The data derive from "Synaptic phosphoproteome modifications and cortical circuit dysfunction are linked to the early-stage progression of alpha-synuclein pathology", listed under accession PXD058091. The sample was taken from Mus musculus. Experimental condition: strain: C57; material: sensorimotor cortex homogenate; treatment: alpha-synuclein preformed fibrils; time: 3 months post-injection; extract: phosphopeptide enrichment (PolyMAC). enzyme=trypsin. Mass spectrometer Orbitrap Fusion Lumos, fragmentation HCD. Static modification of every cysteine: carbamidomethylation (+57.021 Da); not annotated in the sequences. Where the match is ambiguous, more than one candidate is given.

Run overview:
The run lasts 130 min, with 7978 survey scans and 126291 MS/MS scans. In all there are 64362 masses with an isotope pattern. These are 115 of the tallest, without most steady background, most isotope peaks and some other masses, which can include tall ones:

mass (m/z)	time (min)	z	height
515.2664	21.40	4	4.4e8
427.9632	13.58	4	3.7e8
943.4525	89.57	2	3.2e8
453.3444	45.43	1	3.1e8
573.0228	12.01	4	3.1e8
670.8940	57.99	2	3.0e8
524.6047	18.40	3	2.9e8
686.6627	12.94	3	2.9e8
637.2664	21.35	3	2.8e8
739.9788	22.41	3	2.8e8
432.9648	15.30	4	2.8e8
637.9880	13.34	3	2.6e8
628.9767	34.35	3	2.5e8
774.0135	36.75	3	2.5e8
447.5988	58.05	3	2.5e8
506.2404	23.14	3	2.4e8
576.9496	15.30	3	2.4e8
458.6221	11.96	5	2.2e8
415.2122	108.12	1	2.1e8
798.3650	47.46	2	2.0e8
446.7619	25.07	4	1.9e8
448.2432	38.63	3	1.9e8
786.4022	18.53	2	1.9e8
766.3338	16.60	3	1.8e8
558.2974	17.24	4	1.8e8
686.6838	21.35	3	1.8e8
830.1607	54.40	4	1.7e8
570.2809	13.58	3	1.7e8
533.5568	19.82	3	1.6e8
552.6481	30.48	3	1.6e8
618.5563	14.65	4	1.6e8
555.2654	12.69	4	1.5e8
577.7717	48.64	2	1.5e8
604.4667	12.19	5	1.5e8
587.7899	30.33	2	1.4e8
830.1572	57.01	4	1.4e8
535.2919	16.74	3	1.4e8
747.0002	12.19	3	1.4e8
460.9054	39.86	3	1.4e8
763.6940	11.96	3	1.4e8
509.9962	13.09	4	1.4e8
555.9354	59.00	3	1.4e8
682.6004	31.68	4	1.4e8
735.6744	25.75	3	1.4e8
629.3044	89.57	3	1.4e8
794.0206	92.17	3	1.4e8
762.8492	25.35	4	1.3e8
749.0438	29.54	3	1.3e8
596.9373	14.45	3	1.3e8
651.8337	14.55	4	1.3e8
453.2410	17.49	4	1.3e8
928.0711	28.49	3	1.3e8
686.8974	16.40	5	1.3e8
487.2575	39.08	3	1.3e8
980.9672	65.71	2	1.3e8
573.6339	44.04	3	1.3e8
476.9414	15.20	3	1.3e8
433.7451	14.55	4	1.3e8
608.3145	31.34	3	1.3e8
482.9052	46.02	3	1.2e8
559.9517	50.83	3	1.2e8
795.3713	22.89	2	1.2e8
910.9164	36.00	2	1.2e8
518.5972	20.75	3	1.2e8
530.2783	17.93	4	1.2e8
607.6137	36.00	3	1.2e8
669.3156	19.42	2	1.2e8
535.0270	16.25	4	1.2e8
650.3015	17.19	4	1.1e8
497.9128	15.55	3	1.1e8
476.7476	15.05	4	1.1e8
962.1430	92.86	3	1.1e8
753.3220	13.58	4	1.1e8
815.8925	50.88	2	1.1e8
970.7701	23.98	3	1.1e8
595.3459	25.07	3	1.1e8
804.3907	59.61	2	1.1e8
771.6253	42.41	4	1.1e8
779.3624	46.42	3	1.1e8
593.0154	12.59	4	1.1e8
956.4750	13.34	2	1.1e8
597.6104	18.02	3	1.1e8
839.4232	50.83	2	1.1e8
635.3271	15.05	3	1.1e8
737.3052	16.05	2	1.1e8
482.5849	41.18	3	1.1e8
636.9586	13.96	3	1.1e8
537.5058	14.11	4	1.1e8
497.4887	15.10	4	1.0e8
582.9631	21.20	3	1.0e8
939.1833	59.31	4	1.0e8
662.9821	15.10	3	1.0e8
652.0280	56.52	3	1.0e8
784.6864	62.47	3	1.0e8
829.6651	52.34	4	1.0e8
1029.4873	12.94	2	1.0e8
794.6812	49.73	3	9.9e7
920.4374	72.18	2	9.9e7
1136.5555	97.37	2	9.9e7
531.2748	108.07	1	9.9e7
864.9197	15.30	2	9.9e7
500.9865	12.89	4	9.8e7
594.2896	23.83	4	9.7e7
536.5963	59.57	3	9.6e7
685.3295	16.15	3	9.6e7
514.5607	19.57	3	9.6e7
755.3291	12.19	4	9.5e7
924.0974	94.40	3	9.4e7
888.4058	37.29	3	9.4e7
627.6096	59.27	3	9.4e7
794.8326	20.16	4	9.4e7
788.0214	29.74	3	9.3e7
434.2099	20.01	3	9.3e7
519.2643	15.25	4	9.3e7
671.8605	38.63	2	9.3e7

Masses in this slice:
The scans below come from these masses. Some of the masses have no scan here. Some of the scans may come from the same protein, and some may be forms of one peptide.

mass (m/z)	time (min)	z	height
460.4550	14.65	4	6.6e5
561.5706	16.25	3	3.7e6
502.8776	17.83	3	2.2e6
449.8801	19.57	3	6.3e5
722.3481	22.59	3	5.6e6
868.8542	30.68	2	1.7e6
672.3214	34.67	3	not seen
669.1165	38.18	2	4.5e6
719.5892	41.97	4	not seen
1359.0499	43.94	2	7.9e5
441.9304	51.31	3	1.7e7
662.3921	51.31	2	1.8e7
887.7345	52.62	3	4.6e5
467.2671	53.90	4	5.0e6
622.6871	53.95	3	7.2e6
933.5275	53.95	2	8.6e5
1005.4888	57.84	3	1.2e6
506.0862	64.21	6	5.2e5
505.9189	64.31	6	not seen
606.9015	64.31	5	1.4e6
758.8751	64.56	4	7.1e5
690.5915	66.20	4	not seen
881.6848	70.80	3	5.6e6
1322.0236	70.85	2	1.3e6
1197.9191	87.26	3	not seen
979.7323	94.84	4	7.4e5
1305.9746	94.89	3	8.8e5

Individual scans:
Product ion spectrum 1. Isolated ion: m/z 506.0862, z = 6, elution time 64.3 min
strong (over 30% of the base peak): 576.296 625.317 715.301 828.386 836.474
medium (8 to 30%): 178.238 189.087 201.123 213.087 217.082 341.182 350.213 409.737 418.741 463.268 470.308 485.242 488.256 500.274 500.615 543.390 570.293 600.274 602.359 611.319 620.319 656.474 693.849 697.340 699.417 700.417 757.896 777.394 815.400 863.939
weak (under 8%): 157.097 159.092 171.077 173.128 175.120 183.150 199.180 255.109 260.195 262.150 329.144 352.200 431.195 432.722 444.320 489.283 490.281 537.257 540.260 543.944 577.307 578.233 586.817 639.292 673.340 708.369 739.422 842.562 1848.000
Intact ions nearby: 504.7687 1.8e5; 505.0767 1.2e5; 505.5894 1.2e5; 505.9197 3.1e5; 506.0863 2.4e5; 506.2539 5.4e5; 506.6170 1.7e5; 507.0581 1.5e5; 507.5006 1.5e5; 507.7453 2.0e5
Putative peptide: DRVNDDLISEFPDKFGSCVPHTTRPK selected as M+1
Chance of being right: 99%
Source protein: Disks large homolog 1 (Dlg1, Q811D0)
Annotation:
- 173.13: int(IS-CO)
- 189.09: int(SE-CO)
- 201.12: int(IS)
- 213.09: int(PD)
- 217.08: int(SE)
- 255.11: b2-NH3
- 329.14: int(VND)
- 341.18: int(PDK)
- 409.74: y7-H2O^2+
- 418.74: y7^2+
- 485.24: b4
- 543.94: y14^3+
- 576.30: y15^3+
- 600.27: b5
- 602.36: y5
- 620.32: y11^2+
- 625.32: y16^3+
- 693.85: y12^2+
- 697.34: y18^3+
- 715.30: b6
- 739.42: y6
- 757.90: y13^2+
- 828.39: b7
- 836.47: y7
- 863.94: y15^2+

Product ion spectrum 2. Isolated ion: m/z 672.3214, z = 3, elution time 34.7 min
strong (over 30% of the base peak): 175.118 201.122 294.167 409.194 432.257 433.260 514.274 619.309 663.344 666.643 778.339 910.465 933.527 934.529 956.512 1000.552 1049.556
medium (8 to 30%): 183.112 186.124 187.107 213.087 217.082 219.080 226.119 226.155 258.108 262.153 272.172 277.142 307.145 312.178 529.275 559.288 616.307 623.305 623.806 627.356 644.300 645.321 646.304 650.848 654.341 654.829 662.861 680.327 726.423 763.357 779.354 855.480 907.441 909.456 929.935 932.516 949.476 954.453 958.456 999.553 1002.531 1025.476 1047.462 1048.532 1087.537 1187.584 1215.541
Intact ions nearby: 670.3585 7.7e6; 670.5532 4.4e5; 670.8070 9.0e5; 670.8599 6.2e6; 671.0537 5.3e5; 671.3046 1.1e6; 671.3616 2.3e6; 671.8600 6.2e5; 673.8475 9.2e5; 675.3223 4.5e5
Putative peptide: RDYEVDGRDYHFVTSR
Chance of being right: 90%
Source protein: Disks large homolog 1 (Dlg1, Q811D0)
Annotation:
- 175.12: y1
- 262.15: y2
- 619.31: y10^2+
- 666.64: precursor-NH3^3+
- 778.34: b6
- 909.46: y7
- 929.94: y15^2+

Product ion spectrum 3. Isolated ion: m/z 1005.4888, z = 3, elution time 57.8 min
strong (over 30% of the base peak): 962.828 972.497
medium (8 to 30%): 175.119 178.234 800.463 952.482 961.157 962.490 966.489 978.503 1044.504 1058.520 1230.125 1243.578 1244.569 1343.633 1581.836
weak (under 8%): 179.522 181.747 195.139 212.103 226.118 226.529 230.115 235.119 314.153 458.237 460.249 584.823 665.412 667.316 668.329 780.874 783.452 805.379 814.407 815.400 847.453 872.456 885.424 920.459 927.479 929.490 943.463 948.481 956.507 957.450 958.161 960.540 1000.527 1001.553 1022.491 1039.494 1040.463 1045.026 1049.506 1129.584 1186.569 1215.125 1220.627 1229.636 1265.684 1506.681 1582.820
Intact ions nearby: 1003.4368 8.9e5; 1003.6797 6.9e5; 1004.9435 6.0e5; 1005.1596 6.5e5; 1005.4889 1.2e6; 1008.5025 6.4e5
Putative peptide: ATERPMAQHS(ph)SRPELLEAEPGGLLTSR selected as M+1
Chance of being right: 45%
Competing matches: ATERPMAQHSS(ph)RPELLEAEPGGLLTSR selected as M+1 (confidence 45%)
Same sequence; the site is what is uncertain.
Source protein: Transmembrane protein 25 (Tmem25, Q9DCF1)
Annotation, assuming the first:
- 175.12: y1
- 212.10: int(PGG)
- 458.24: b4
- 668.33: b6-H2O
- 780.87: b14-H3PO4^2+
- 800.46: y8
- 885.42: b8
- 929.49: y9
- 972.50: precursor-H3PO4^3+
- 1000.53: y10
- 1022.49: b9
- 1058.52: b19-H3PO4^2+
- 1129.58: y11
- 1220.63: b23-H3PO4^2+
- 1229.64: y23-H3PO4^2+
- 1581.84: y15

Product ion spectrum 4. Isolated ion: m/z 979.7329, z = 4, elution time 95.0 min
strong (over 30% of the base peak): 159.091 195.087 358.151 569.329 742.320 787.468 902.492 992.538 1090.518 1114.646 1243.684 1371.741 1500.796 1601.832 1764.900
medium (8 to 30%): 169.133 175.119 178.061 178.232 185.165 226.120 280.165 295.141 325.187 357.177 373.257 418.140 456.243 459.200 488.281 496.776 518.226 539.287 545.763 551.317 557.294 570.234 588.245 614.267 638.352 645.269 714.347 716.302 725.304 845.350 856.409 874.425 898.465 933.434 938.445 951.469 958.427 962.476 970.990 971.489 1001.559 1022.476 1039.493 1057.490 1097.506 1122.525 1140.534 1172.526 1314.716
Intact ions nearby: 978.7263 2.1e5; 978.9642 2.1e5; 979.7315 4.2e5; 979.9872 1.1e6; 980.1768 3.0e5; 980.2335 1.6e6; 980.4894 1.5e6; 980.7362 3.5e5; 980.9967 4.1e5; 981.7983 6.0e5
Putative peptide: QCEPVQPVTTWEIASLPSTAVTSETLPGSLS(ph)PPVEK
Chance of being right: 85%
Competing matches: another sequence or form (confidence 15%)
Source protein: Disks large homolog 1 (Dlg1, Q811D0)
Annotation:
- 159.09: W immonium
- 325.19: int(PVQ)
- 357.18: int(PSTA)
- 418.14: b3
- 456.24: int(PSTAV)
- 496.78: y10-H3PO4^2+
- 518.23: int(TTWE)
- 545.76: y10^2+
- 551.32: y5-H2O
- 557.29: int(PSTAVT)
- 569.33: y5
- 614.27: b5
- 638.35: y6-H3PO4
- 714.35: int(PVTTWE)
- 742.32: b6
- 938.45: b8
- 992.54: y10-H3PO4
- 1022.48: b9-NH3
- 1039.49: b9
- 1090.52: y10
- 1122.53: b10-H2O
- 1140.53: b10
Another precursor seems to contribute: GHYTEGAELVDSVLDVVR, charge 2, m/z 980.00; its peaks: y1 175.12, b2 195.09, b3 358.15, y3 373.26, b4 459.20, y4 488.28, b5 588.25, b7 716.30, y7 787.47, y8 902.49, b9 958.43, y9 1001.56, b10 1057.49, y10 1114.65, b11 1172.53, y11 1243.68, y13 1371.74, y14 1500.80, y15 1601.83, y16 1764.90

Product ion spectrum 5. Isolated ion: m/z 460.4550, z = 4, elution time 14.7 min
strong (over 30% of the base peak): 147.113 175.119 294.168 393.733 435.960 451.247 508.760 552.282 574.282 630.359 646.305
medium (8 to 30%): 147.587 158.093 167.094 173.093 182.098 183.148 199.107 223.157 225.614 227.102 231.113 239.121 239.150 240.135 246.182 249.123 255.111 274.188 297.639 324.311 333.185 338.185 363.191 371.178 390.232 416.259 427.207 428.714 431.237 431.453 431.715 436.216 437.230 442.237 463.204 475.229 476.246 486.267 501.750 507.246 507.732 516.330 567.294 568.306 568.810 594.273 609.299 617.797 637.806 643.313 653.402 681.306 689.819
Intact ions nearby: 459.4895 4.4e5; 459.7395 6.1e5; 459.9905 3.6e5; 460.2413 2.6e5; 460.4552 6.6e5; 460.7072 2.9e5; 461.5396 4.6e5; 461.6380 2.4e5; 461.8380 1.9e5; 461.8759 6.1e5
Putative peptide: RHS(ph)SGSMDDRPSISAR
Chance of being right: 80%
Competing matches: RHSS(ph)GSMDDRPSISAR (confidence 20%)
Same sequence; the site is what is uncertain.
Source protein: Small G protein signaling modulator 1 (Sgsm1, Q8BPQ7)
Annotation, assuming the first:
- 147.59: b2^2+
- 158.09: y1-NH3
- 175.12: y1
- 182.10: b3-H3PO4^2+
- 225.61: b4-H3PO4^2+
- 294.17: b2
- 297.64: b6-H3PO4^2+
- 333.19: y3
- 363.19: b3-H3PO4
- 393.73: y7^2+
- 435.96: precursor-H3PO4^4+
- 442.24: y8-H2O^2+
- 451.25: y8^2+
- 507.25: b5-H3PO4
- 508.76: y9^2+
- 574.28: y10^2+
- 594.27: b6-H3PO4
- 617.80: y11^2+
- 630.36: y6
- 646.31: y12^2+
- 681.31: y13-NH3^2+
- 689.82: y13^2+

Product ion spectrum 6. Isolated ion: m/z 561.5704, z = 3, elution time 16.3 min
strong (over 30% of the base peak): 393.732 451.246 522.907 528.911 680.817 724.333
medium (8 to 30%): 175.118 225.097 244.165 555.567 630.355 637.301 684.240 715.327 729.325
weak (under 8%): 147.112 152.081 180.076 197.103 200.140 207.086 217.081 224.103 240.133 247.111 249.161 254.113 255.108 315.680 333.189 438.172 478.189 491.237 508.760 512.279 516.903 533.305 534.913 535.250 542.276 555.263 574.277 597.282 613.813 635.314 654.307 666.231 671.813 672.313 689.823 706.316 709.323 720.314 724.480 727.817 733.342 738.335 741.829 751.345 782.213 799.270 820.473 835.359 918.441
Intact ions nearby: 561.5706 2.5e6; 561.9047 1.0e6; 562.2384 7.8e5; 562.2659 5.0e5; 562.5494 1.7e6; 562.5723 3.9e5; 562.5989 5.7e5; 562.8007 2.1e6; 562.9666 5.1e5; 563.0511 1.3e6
Putative peptide: HSSGS(ph)MDDRPSISAR
Chance of being right: 90%
Competing matches: HSS(ph)GSMDDRPSISAR (confidence 10%)
Same sequence; the site is what is uncertain.
Source protein: Small G protein signaling modulator 1 (Sgsm1, Q8BPQ7)
Annotation, assuming the first:
- 175.12: y1
- 197.10: a2
- 207.09: b2-H2O
- 225.10: b2
- 315.68: y6^2+
- 333.19: y3
- 393.73: y7^2+
- 438.17: b5-H3PO4
- 451.25: y8^2+
- 478.19: b9-H3PO4^2+
- 508.76: y9^2+
- 528.91: precursor-H3PO4^3+
- 533.31: y5
- 555.57: precursor-H2O^3+
- 574.28: y10^2+
- 630.36: y6
- 637.30: y12-H3PO4^2+
- 680.82: y13-H3PO4^2+
- 684.24: b7-H3PO4
- 724.33: y14-H3PO4^2+
- 782.21: b7
- 799.27: b8-H3PO4

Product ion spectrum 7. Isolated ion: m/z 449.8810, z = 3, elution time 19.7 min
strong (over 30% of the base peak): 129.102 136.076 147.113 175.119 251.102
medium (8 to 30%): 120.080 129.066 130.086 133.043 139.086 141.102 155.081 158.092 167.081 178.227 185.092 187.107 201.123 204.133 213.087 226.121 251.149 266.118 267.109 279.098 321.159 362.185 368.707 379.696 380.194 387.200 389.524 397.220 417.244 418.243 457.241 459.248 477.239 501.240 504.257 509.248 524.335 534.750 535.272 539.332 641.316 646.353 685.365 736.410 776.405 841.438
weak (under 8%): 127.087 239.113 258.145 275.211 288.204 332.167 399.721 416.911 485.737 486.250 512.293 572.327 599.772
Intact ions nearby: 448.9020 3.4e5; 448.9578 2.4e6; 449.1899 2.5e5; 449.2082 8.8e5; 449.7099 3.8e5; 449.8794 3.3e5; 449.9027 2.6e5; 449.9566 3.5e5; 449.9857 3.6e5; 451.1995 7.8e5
Putative peptide: DYVESLHQNSR
Chance of being right: 85%
Competing matches: another sequence or form (confidence 15%)
Source protein: a variant or close relative of Small G protein signaling modulator 1 (Sgsm1, Q8BPQ7)
Annotation:
- 136.08: Y immonium
- 158.09: y1-NH3
- 175.12: y1
- 251.10: a2
- 279.10: b2
- 321.16: y5^2+
- 485.74: y8^2+
- 486.25: y4-H2O
- 504.26: y4
- 534.75: b9-H2O^2+
- 535.27: y9^2+
- 641.32: y5
- 841.44: y7

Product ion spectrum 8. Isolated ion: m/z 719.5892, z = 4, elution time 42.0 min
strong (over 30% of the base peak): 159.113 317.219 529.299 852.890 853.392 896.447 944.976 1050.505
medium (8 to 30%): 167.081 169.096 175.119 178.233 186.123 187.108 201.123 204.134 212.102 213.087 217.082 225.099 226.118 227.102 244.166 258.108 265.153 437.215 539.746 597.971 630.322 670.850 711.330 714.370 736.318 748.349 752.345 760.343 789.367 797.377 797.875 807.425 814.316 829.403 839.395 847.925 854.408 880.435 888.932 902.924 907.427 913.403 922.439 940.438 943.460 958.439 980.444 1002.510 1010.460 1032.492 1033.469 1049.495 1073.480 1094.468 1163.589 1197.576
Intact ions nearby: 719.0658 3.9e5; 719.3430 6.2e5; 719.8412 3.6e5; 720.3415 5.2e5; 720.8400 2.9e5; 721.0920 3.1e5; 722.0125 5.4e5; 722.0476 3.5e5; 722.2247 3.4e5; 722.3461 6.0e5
Putative peptide: SVESCHNVGLLAHDGQVNEDGQPDLGK
Chance of being right: 90%
Source protein: Cytochrome c oxidase assembly factor 7 (Coa7, Q921H9)
Annotation:
- 159.11: y3^2+
- 169.10: b2-H2O
- 186.12: y2-H2O
- 187.11: b2
- 204.13: y2
- 265.15: y5^2+
- 317.22: y3
- 437.22: int(LAHD)
- 529.30: y5
- 714.37: y7
- 760.34: b14^2+
- 814.32: b7
- 829.40: y8
- 852.89: b16^2+
- 853.39: b16^2+ M+1
- 940.44: y9-H2O
- 958.44: y9

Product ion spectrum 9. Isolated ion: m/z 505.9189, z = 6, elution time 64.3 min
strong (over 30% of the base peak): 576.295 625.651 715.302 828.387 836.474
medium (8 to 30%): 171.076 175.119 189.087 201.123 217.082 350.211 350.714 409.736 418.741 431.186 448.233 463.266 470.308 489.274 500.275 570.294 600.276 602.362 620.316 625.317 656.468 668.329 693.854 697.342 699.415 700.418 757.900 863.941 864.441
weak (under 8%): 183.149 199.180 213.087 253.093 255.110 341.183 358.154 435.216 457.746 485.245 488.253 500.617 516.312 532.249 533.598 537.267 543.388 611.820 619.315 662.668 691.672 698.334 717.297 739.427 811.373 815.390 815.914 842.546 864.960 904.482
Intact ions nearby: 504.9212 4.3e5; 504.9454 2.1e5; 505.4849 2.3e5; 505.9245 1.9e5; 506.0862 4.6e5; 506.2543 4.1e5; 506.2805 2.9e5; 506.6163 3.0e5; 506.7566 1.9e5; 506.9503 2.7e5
Putative peptide: DRVNDDLISEFPDKFGSCVPHTTRPK
Chance of being right: 99%
Source protein: Disks large homolog 1 (Dlg1, Q811D0)
Annotation:
- 189.09: int(SE-CO)
- 201.12: int(IS)
- 213.09: int(PD)
- 217.08: int(SE)
- 255.11: b2-NH3
- 341.18: int(PDK)
- 358.15: b6^2+
- 409.74: y7-H2O^2+
- 418.74: y7^2+
- 485.25: b4
- 488.25: int(FPDK)
- 576.30: y15^3+
- 600.28: b5
- 602.36: y5
- 620.32: y11^2+
- 625.32: y16^3+
- 625.65: y16^3+ M+1
- 668.33: y17^3+
- 693.85: y12^2+
- 697.34: y18^3+
- 715.30: b6
- 739.43: y6
- 757.90: y13^2+
- 828.39: b7
- 836.47: y7
- 863.94: y15^2+
- 864.44: y15^2+ M+1

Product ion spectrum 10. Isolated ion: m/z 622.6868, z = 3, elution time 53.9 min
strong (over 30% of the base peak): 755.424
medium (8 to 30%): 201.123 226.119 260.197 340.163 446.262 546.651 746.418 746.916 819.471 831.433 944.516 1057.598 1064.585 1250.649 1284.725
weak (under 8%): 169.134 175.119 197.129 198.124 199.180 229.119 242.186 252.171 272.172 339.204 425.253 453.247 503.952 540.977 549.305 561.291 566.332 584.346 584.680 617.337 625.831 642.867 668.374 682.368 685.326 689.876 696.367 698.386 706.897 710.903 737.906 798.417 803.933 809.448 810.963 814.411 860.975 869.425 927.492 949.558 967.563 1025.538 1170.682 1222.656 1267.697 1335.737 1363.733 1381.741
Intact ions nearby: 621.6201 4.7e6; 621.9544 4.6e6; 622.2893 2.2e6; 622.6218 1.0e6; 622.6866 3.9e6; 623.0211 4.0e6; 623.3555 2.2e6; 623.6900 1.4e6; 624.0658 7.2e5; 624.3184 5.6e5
Putative peptide: DLKPQNLLINRN(deam)GELK
Chance of being right: 98%
Source protein: Cyclin-dependent kinase 5 (Cdk5, P49615)
Annotation:
- 198.12: int(PQ-CO)
- 201.12: a2
- 226.12: int(PQ)
- 229.12: b2
- 242.19: y2-H2O
- 260.20: y2
- 339.20: b3-H2O
- 340.16: int(PQN)
- 446.26: y4
- 453.25: int(PQNL)
- 503.95: y13^3+
- 546.65: y14^3+
- 561.29: y5
- 566.33: b10-H2O^2+
- 584.35: y15^3+
- 584.68: y15^3+ M+1
- 642.87: y11^2+
- 668.37: a6
- 696.37: b6
- 698.39: y12-NH3^2+
- 706.90: y12^2+
- 710.90: b12^2+
- 746.42: y13-H2O^2+
- 746.92: y13-NH3^2+
- 755.42: y13^2+
- 803.93: b14^2+
- 809.45: b7
- 810.96: y14-NH3^2+
- 814.41: y7-NH3
- 819.47: y14^2+
- 831.43: y7
- 927.49: y8-NH3
- 944.52: y8
- 1057.60: y9
- 1170.68: y10
- 1267.70: y11-NH3
- 1284.73: y11

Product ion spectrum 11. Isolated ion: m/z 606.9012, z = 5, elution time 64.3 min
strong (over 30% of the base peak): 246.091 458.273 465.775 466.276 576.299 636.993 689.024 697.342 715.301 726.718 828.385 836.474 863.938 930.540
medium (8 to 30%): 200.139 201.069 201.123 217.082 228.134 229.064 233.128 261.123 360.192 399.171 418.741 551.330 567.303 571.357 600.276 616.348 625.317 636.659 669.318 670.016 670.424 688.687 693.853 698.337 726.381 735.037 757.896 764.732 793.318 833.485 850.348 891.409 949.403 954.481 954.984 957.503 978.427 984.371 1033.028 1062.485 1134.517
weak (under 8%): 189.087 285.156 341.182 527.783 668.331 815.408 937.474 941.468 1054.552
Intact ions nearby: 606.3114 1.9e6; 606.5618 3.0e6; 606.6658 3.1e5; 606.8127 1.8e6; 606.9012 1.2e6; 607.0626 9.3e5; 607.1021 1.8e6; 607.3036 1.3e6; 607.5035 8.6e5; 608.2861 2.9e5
Same neutral mass as scan 9, in a different charge state and at about the same time. Shared peaks include that scan's y7^2+, y12^2+, y13^2+, y15^2+, y15^3+, y16^3+, y17^3+ and y18^3+.
Putative peptide: DRVNDDLISEFPDKFGSCVPHTTRPK
Chance of being right: 90%
Source protein: Disks large homolog 1 (Dlg1, Q811D0)
Annotation:
- 341.18: int(PDK)
- 418.74: y7^2+
- 576.30: y15^3+
- 600.28: b5
- 625.32: y16^3+
- 668.33: y17^3+
- 693.85: y12^2+
- 697.34: y18^3+
- 715.30: b6
- 735.04: y19^3+
- 757.90: y13^2+
- 815.41: y14^2+
- 828.39: b7
- 836.47: y7
- 863.94: y15^2+
- 937.47: y16^2+
- 941.47: b8

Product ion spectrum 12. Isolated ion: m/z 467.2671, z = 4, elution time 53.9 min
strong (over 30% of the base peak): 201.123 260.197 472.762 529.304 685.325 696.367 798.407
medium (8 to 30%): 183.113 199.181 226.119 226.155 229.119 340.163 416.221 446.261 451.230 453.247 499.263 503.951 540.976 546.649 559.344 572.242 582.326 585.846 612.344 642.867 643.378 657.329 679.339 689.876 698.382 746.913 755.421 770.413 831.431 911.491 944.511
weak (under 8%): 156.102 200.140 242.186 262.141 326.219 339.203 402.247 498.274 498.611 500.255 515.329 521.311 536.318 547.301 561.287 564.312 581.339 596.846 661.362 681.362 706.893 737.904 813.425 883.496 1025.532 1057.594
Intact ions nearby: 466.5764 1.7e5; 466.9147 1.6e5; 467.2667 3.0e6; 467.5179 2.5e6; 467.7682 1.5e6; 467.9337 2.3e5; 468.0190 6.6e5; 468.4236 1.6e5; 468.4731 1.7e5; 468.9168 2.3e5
The same neutral mass as scan 10, in a different charge state and at about the same time. The peaks in common include that scan's y7, y8, y9, y11^2+, y12^2+, y13^2+, y13^3+ and y14^3+.
Putative peptide: DLKPQNLLINRN(deam)GELK
Chance of being right: 95%
Source protein: Cyclin-dependent kinase 5 (Cdk5, P49615)
Annotation:
- 201.12: a2
- 226.12: int(PQ)
- 226.16: int(KP)
- 229.12: b2
- 242.19: y2-H2O
- 260.20: y2
- 339.20: b3-H2O
- 340.16: int(PQN)
- 416.22: y7^2+
- 446.26: y4
- 453.25: int(PQNL)
- 472.76: y8^2+
- 499.26: int(INRN(deam))
- 503.95: y13^3+
- 529.30: y9^2+
- 546.65: y14^3+
- 561.29: y5
- 564.31: b5-H2O
- 582.33: b5
- 585.85: y10^2+
- 642.87: y11^2+
- 679.34: b6-NH3
- 696.37: b6
- 698.38: y12-NH3^2+
- 706.89: y12^2+
- 746.91: y13-NH3^2+
- 755.42: y13^2+
- 813.43: y7-H2O
- 831.43: y7
- 944.51: y8
- 1057.59: y9

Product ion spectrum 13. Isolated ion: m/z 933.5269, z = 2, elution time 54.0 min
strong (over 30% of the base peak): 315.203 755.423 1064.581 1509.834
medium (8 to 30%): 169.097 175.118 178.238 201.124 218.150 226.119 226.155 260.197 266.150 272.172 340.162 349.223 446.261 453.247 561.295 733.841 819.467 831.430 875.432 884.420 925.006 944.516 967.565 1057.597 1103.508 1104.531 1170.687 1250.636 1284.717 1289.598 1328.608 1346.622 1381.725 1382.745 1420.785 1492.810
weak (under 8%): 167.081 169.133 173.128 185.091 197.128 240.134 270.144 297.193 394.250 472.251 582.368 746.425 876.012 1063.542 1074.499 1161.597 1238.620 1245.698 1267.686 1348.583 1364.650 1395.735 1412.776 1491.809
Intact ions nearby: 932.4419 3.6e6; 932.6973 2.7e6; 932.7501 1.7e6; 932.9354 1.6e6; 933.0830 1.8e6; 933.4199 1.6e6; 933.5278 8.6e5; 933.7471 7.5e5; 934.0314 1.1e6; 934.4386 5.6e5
The same neutral mass as scan 12, at another charge and at about the same time. Recurring here: that scan's y2, y4, y5, y7, y8, y9 and y13^2+.
Putative peptide: DLKPQNLLINRN(deam)GELK
Chance of being right: 99%
Source protein: Cyclin-dependent kinase 5 (Cdk5, P49615)
Annotation:
- 201.12: a2
- 226.12: int(PQ)
- 226.16: int(KP)
- 260.20: y2
- 340.16: int(PQN)
- 446.26: y4
- 453.25: int(PQNL)
- 561.30: y5
- 746.43: y13-H2O^2+
- 755.42: y13^2+
- 819.47: y14^2+
- 831.43: y7
- 876.01: y15^2+
- 925.01: precursor-NH3^2+
- 944.52: y8
- 1057.60: y9
- 1170.69: y10
- 1267.69: y11-NH3
- 1284.72: y11
- 1412.78: y12
- 1420.79: b12
- 1491.81: y13-H2O
- 1492.81: y13-NH3
- 1509.83: y13

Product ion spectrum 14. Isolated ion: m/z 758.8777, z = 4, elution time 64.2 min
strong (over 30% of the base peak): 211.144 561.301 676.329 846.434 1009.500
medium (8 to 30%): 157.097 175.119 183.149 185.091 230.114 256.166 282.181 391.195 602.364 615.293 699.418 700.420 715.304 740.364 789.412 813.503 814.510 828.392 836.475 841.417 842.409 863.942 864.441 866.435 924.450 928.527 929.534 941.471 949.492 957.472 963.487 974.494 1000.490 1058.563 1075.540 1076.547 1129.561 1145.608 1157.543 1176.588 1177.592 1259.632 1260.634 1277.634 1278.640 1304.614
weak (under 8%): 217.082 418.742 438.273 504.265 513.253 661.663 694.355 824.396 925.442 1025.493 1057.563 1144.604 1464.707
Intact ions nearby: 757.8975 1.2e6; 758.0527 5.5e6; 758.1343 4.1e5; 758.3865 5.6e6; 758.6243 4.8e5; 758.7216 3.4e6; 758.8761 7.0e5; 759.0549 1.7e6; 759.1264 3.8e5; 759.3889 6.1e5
Putative peptide: DRVNDDLISEFPDKFGSCVPHTTRPK selected as M+2
Chance of being right: 90%
Source protein: Disks large homolog 1 (Dlg1, Q811D0)
Annotation:
- 418.74: y7^2+
- 602.36: y5
- 715.30: b6
- 828.39: b7
- 836.48: y7
- 863.94: y15^2+
- 864.44: y15^2+ M+1
- 924.45: b8-NH3
- 941.47: b8
- 1157.54: b10
- 1304.61: b11

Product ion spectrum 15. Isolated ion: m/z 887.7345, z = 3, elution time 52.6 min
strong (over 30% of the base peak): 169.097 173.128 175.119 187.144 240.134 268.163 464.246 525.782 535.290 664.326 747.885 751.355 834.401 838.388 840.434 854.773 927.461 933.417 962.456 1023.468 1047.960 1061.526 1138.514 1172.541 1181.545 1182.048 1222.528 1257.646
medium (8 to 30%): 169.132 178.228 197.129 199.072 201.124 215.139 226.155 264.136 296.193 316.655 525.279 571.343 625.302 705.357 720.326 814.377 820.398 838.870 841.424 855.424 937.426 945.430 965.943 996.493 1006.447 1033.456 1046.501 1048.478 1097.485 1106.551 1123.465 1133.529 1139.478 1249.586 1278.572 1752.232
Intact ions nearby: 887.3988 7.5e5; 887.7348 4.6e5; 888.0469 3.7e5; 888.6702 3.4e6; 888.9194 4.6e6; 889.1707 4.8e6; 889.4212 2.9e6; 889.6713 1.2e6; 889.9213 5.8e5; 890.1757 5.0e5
Putative peptide: SLPAVFRPGDS(ph)SVEDGQSSEATTSR selected as M+1
Chance of being right: 50%
Competing matches: SLPAVFRPGDSS(ph)VEDGQSSEATTSR selected as M+1 (confidence 40%)
Same sequence; the site is what is uncertain.
Source protein: Small G protein signaling modulator 1 (Sgsm1, Q8BPQ7)
Annotation, assuming the first:
- 173.13: a2
- 175.12: y1
- 201.12: b2
- 268.16: int(PAV)
- 464.25: y4
- 535.29: y5
- 664.33: y6
- 751.36: y7
- 838.39: y8
- 838.87: b16-H2O^2+
- 1006.45: y10-NH3
- 1023.47: y10
- 1047.96: y20-H3PO4^2+
- 1181.55: y23-H3PO4^2+
- 1182.05: y23-H3PO4^2+ M+1
- 1278.57: y24-NH3^2+

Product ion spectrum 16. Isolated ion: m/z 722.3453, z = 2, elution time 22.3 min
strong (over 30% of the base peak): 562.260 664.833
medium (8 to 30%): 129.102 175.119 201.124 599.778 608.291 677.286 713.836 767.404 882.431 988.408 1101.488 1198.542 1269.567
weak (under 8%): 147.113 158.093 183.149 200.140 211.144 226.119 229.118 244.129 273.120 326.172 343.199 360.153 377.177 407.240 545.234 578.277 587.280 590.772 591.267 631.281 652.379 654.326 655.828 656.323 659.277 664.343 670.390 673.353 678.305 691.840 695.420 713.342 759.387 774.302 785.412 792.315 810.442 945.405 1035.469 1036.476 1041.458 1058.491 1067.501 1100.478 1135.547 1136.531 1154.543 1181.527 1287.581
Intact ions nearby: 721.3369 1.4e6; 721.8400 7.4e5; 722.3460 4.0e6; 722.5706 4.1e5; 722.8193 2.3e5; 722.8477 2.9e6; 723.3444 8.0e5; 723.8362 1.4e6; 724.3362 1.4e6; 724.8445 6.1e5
Putative peptide: DLPLGRDN(deam)GQSDR
Chance of being right: 99%
Source protein: Dihydropyrimidinase-related protein 1 (Crmp1, Q6P1J1)
Annotation:
- 158.09: y1-NH3
- 175.12: y1
- 183.15: int(LP-CO)
- 201.12: a2
- 211.14: int(LP)
- 229.12: b2
- 273.12: y2-NH3
- 326.17: b3
- 360.15: y3-NH3
- 377.18: y3
- 545.23: y5-NH3
- 562.26: y5
- 599.78: y11-NH3^2+
- 608.29: y11^2+
- 652.38: b6
- 655.83: y12-H2O^2+
- 656.32: y12-NH3^2+
- 659.28: y6-H2O
- 664.83: y12^2+
- 677.29: y6
- 713.34: precursor-H2O^2+
- 713.84: precursor-NH3^2+
- 767.40: b7
- 774.30: y7-H2O
- 792.32: y7
- 882.43: b8
- 988.41: y9-NH3
- 1067.50: b10
- 1101.49: y10-NH3
- 1136.53: b11-H2O
- 1154.54: b11
- 1198.54: y11-NH3
- 1269.57: b12

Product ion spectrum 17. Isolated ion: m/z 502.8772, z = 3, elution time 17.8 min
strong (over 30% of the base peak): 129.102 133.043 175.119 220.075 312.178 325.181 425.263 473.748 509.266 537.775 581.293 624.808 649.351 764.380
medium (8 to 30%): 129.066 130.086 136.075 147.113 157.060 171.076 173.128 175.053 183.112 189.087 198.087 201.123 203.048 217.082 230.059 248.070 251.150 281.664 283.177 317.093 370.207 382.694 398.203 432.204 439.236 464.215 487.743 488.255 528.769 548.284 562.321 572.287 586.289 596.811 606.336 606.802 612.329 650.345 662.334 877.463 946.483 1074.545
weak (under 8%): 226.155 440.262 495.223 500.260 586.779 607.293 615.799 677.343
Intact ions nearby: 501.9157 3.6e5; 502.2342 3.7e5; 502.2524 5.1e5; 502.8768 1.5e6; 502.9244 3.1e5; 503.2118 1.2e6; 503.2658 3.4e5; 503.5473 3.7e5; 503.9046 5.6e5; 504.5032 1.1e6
Putative peptide: CSSGAS(ph)LDSHLHR
Chance of being right: 99%
Source protein: Small G protein signaling modulator 1 (Sgsm1, Q8BPQ7)
Annotation:
- 129.07: int(GA)
- 133.04: a1
- 175.12: y1
- 220.08: a2
- 230.06: b2-H2O
- 248.07: b2
- 251.15: int(HL)
- 281.66: y4^2+
- 312.18: y2
- 317.09: b3-H2O
- 325.18: y5^2+
- 382.69: y6^2+
- 425.26: y3
- 439.24: y7^2+
- 473.75: y8-H3PO4^2+
- 509.27: y9-H3PO4^2+
- 537.78: y10-H3PO4^2+
- 562.32: y4
- 581.29: y11-H3PO4^2+
- 624.81: y12-H3PO4^2+
- 649.35: y5
- 764.38: y6
- 877.46: y7
- 946.48: y8-H3PO4
- 1074.55: y10-H3PO4

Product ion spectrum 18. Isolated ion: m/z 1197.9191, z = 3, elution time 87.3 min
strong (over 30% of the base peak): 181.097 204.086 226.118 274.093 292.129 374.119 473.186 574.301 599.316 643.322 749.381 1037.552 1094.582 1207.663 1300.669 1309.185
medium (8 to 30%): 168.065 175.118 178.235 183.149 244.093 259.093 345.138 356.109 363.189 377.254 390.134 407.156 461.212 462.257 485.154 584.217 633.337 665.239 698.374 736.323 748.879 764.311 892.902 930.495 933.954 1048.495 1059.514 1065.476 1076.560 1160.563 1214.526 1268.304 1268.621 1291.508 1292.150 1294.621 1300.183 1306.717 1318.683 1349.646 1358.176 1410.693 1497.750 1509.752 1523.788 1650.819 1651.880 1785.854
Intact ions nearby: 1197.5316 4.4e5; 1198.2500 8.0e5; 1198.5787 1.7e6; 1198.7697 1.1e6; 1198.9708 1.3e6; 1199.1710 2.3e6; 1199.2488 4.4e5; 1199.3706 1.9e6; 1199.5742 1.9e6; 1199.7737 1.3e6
Putative peptide: YQDEEVLPPEHIS(ph)PQVTNEVLGPELVHVSEK
Chance of being right: 50%
Competing matches: YQDEEVLPPEHISPQVT(ph)NEVLGPELVHVSEK (confidence 40%)
Same sequence; the site is what is uncertain.
Source protein: Disks large homolog 1 (Dlg1, Q811D0)
Annotation, assuming the first:
- 292.13: b2
- 345.14: int(TNE)
- 356.11: int(DEE-H2O)
- 363.19: y3
- 374.12: int(DEE)
- 390.13: b3-NH3
- 407.16: b3
- 461.21: int(PPEH)
- 462.26: y4
- 473.19: int(DEEV)
- 574.30: int(PPEHI)
- 599.32: y5
- 665.24: b5
- 698.37: y6
- 764.31: b6
- 930.50: y17-H2O^2+
- 1037.55: y9
- 1076.56: y10-H2O
- 1094.58: y10
- 1207.66: y11
- 1306.72: y12
- 1309.19: y24-H3PO4^2+
- 1349.65: y24-NH3^2+
- 1358.18: y24^2+
- 1650.82: y29^2+

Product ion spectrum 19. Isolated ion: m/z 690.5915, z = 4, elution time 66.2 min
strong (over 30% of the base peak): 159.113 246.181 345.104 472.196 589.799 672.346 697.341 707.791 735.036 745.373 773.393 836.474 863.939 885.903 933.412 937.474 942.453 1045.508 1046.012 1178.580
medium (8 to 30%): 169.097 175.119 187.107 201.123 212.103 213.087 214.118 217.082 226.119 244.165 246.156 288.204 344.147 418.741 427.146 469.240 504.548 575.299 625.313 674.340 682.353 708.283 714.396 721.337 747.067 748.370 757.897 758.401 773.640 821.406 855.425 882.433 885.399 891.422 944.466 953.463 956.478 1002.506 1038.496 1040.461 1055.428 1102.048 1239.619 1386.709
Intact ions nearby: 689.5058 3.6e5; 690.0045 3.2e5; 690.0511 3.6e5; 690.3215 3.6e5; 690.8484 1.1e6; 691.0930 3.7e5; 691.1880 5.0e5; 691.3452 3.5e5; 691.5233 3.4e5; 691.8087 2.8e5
Against scan 11, the neutral mass is about 271.13 Da lighter. Recurring here: scan 11's y7, y7^2+, y13^2+, y15^2+, y16^2+, y16^3+, y18^3+ and y19^3+.
Putative peptide: VNDDLISEFPDKFGSCVPHTTRPK
Chance of being right: 90%
Source protein: Disks large homolog 1 (Dlg1, Q811D0)
Annotation:
- 214.12: b2
- 244.17: y2
- 344.15: int(DDL)
- 345.10: int(NDD)
- 418.74: y7^2+
- 427.15: b4-NH3
- 625.31: y16^3+
- 697.34: y18^3+
- 735.04: y19^3+
- 757.90: y13^2+
- 758.40: y13^2+ M+1
- 836.47: y7
- 855.43: y15-NH3^2+
- 863.94: y15^2+
- 937.47: y16^2+
- 1045.51: y18^2+
- 1046.01: y18^2+ M+1
- 1102.05: y19^2+
- 1239.62: y11

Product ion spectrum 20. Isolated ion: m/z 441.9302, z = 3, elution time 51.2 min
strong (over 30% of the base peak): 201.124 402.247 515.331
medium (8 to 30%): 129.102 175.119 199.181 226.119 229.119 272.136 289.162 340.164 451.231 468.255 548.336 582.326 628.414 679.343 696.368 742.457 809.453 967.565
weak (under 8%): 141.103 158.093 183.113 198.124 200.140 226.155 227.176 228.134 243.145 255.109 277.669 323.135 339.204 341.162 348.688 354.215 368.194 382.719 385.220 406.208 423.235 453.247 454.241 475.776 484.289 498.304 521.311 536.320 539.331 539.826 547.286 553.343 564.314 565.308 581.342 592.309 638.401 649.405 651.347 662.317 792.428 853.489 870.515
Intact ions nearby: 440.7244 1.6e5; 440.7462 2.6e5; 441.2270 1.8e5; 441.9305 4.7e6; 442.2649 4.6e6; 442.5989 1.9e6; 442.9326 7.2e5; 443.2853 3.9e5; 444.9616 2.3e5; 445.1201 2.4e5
Against scan 10, this peptide measures about 542.27 Da lighter. Recurring here: scan 10's b2, b6 and b7. Moved by the same mass: scan 10's y7 to 289.16 (y2 here), y8 to 402.25 (y3 here), y9 to 515.33 (y4 here), y10 to 628.41 (y5 here), y11 to 742.46 (y6 here).
Putative peptide: DLKPQNLLINR
Chance of being right: 99%
Source protein: Cyclin-dependent kinase 5 (Cdk5, P49615)
Annotation:
- 158.09: y1-NH3
- 175.12: y1
- 198.12: int(PQ-CO)
- 199.18: int(LL-CO)
- 200.14: int(NL-CO)
- 201.12: a2
- 226.12: int(PQ)
- 226.16: int(KP)
- 227.18: int(LL)
- 228.13: int(NL)
- 229.12: b2
- 272.14: y2-NH3
- 289.16: y2
- 339.20: b3-H2O
- 340.16: int(PQN)
- 348.69: b6^2+
- 354.22: int(KPQ)
- 385.22: y3-NH3
- 402.25: y3
- 453.25: int(PQNL)
- 468.26: int(KPQN)
- 475.78: y8-NH3^2+
- 484.29: y8^2+
- 498.30: y4-NH3
- 515.33: y4
- 539.83: y9-NH3^2+
- 548.34: y9^2+
- 564.31: b5-H2O
- 582.33: b5
- 628.41: y5
- 679.34: b6-NH3
- 696.37: b6
- 742.46: y6
- 792.43: b7-NH3
- 809.45: b7
- 853.49: y7-NH3
- 870.52: y7
- 967.57: y8

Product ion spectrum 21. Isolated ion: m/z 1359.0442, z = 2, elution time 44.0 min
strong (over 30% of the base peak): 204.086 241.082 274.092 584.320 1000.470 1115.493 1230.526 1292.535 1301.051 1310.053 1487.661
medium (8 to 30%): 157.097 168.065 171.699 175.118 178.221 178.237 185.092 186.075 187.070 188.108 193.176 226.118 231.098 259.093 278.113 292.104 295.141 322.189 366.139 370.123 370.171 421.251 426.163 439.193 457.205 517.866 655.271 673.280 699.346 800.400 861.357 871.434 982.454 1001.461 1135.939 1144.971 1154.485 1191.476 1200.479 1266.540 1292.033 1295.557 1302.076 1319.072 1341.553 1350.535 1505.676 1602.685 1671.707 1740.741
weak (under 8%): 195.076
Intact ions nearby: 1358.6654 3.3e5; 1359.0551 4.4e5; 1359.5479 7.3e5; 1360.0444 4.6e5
Putative peptide: SPQGSSESTSS(ph)DKEDDEATDYVFR
Chance of being right: 70%
Competing matches: SPQGSSESTS(ph)SDKEDDEATDYVFR (confidence 15%)
Same sequence; the site is what is uncertain.
Source protein: Small G protein signaling modulator 1 (Sgsm1, Q8BPQ7)
Annotation, assuming the first:
- 157.10: a2
- 175.12: y1
- 185.09: b2
- 226.12: int(PQ)
- 295.14: b3-H2O
- 322.19: y2
- 370.17: b4
- 421.25: y3
- 439.19: b5-H2O
- 457.21: b5
- 584.32: y4
- 655.27: b7-H2O
- 673.28: b7
- 699.35: y5
- 800.40: y6
- 861.36: b9
- 871.43: y7
- 982.45: y8-H2O
- 1000.47: y8
- 1115.49: y9
- 1230.53: y10
- 1266.54: y23-H3PO4^2+
- 1310.05: precursor-H3PO4^2+
- 1341.55: y11-H2O
- 1350.54: precursor-NH3^2+
- 1487.66: y12
- 1602.69: y13
- 1671.71: y14-H3PO4

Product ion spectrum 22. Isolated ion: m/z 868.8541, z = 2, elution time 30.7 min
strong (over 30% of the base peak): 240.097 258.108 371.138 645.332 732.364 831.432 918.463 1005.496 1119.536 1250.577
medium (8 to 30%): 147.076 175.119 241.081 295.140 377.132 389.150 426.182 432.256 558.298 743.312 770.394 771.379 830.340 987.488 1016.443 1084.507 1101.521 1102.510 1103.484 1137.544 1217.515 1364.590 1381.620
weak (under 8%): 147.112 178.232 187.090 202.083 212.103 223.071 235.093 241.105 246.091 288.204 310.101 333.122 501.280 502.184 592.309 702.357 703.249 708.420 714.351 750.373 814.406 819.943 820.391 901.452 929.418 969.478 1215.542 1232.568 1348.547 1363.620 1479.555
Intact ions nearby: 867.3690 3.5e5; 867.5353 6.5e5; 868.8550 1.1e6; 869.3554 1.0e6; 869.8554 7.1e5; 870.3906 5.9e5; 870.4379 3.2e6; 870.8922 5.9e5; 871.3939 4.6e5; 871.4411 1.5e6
Putative peptide: EQMMNSSVSSGS(ph)GSLR
Chance of being right: 95%
Source protein: Disks large homolog 1 (Dlg1, Q811D0)
Annotation:
- 175.12: y1
- 202.08: int(NS)
- 240.10: b2-H2O
- 241.08: b2-NH3
- 246.09: int(MN)
- 258.11: b2
- 288.20: y2
- 333.12: int(MNS)
- 371.14: b3-H2O
- 377.13: int(MMN)
- 389.15: b3
- 432.26: y4
- 501.28: y5-H3PO4
- 502.18: b4-H2O
- 558.30: y6-H3PO4
- 645.33: y7-H3PO4
- 703.25: b6-H2O
- 732.36: y8-H3PO4
- 743.31: y7
- 830.34: y8
- 831.43: y9-H3PO4
- 918.46: y10-H3PO4
- 929.42: y9
- 1005.50: y11-H3PO4
- 1016.44: y10
- 1103.48: y11
- 1119.54: y12-H3PO4
- 1217.52: y12
- 1250.58: y13-H3PO4
- 1348.55: y13
- 1381.62: y14-H3PO4

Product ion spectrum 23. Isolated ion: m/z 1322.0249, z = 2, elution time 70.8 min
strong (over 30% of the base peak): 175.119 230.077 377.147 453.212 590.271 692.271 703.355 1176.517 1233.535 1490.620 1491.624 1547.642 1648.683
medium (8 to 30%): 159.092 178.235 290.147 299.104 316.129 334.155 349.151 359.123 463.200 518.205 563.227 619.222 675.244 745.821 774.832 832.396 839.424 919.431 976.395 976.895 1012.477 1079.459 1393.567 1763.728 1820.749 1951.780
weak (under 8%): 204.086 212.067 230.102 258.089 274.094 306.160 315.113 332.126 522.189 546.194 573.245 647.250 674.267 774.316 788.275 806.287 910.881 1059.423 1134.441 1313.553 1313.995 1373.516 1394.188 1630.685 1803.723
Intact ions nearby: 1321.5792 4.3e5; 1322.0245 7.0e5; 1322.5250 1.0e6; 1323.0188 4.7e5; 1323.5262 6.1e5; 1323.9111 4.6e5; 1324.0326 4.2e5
Putative peptide: DNFWEMGDTGPCGPCSEIHYDR
Chance of being right: 99%
Source protein: Alanine--tRNA ligase, cytoplasmic (Aars1, Q8BGQ7)
Annotation:
- 159.09: W immonium
- 175.12: y1
- 212.07: b2-H2O
- 230.08: b2
- 290.15: y2
- 306.16: int(FW-CO)
- 315.11: int(GPC)
- 316.13: int(WE)
- 334.16: int(FW)
- 349.15: a3
- 377.15: b3
- 453.21: y3
- 463.20: int(FWE)
- 563.23: b4
- 573.25: y4-NH3
- 590.27: y4
- 674.27: b5-H2O
- 675.24: b5-NH3
- 692.27: b5
- 703.36: y5
- 745.82: y12^2+
- 806.29: b6-NH3
- 832.40: y6
- 910.88: y16^2+
- 919.43: y7
- 976.40: y17^2+
- 976.90: y17^2+ M+1
- 1079.46: y8
- 1176.52: y9
- 1233.54: y10
- 1393.57: y11
- 1490.62: y12
- 1491.62: y12 M+1
- 1547.64: y13
- 1630.69: y14-H2O
- 1648.68: y14
- 1763.73: y15
- 1803.72: y16-NH3
- 1820.75: y16
- 1951.78: y17

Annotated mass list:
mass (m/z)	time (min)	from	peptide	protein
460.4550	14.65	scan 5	RHS(ph)SGSMDDRPSISAR (site uncertain)	Sgsm1
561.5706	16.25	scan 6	HSSGS(ph)MDDRPSISAR (site uncertain)	Sgsm1
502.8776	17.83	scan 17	CSSGAS(ph)LDSHLHR	Sgsm1
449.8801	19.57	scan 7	DYVESLHQNSR	a variant or close relative of Sgsm1
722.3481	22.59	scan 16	DLPLGRDN(deam)GQSDR	Crmp1
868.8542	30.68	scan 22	EQMMNSSVSSGS(ph)GSLR	Dlg1
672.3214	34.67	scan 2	RDYEVDGRDYHFVTSR	Dlg1
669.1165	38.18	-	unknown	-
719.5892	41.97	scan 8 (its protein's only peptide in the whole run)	SVESCHNVGLLAHDGQVNEDGQPDLGK	Coa7 (rests on one peptide)
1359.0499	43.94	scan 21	SPQGSSESTSS(ph)DKEDDEATDYVFR (site uncertain)	Sgsm1
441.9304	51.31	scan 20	DLKPQNLLINR	Cdk5
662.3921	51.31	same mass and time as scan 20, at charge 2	DLKPQNLLINR	Cdk5
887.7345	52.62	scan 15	SLPAVFRPGDS(ph)SVEDGQSSEATTSR selected as M+1 (site uncertain)	Sgsm1
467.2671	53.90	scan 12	DLKPQNLLINRN(deam)GELK	Cdk5
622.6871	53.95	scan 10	DLKPQNLLINRN(deam)GELK	Cdk5
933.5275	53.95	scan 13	DLKPQNLLINRN(deam)GELK	Cdk5
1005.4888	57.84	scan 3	ATERPMAQHS(ph)SRPELLEAEPGGLLTSR selected as M+1 (site uncertain)	Tmem25
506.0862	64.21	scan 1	DRVNDDLISEFPDKFGSCVPHTTRPK selected as M+1	Dlg1
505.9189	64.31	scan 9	DRVNDDLISEFPDKFGSCVPHTTRPK	Dlg1
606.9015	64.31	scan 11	DRVNDDLISEFPDKFGSCVPHTTRPK	Dlg1
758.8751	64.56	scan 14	DRVNDDLISEFPDKFGSCVPHTTRPK selected as M+2	Dlg1
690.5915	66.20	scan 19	VNDDLISEFPDKFGSCVPHTTRPK	Dlg1
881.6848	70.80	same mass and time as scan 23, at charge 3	DNFWEMGDTGPCGPCSEIHYDR	Aars1
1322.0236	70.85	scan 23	DNFWEMGDTGPCGPCSEIHYDR	Aars1
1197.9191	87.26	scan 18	YQDEEVLPPEHIS(ph)PQVTNEVLGPELVHVSEK (site uncertain)	Dlg1
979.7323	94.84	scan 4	QCEPVQPVTTWEIASLPSTAVTSETLPGSLS(ph)PPVEK	Dlg1
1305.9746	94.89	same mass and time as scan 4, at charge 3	QCEPVQPVTTWEIASLPSTAVTSETLPGSLS(ph)PPVEK	Dlg1

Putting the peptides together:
- Scans 1, 2, 4, 9, 11, 14, 18, 19 and 22: 6 peptides of Disks large homolog 1 (Dlg1, Q811D0). These scans cover residues 72-107, 110-140, 562-577 and 726-767 of its 905 residues.
- Scans 5, 6, 7, 15, 17 and 21: 6 peptides of Small G protein signaling modulator 1 (Sgsm1, Q8BPQ7) or of its close relatives.
- Scans 10, 12, 13 and 20: 2 peptides of Cyclin-dependent kinase 5 (Cdk5, P49615). These scans cover residues 126-141 of its 292 residues.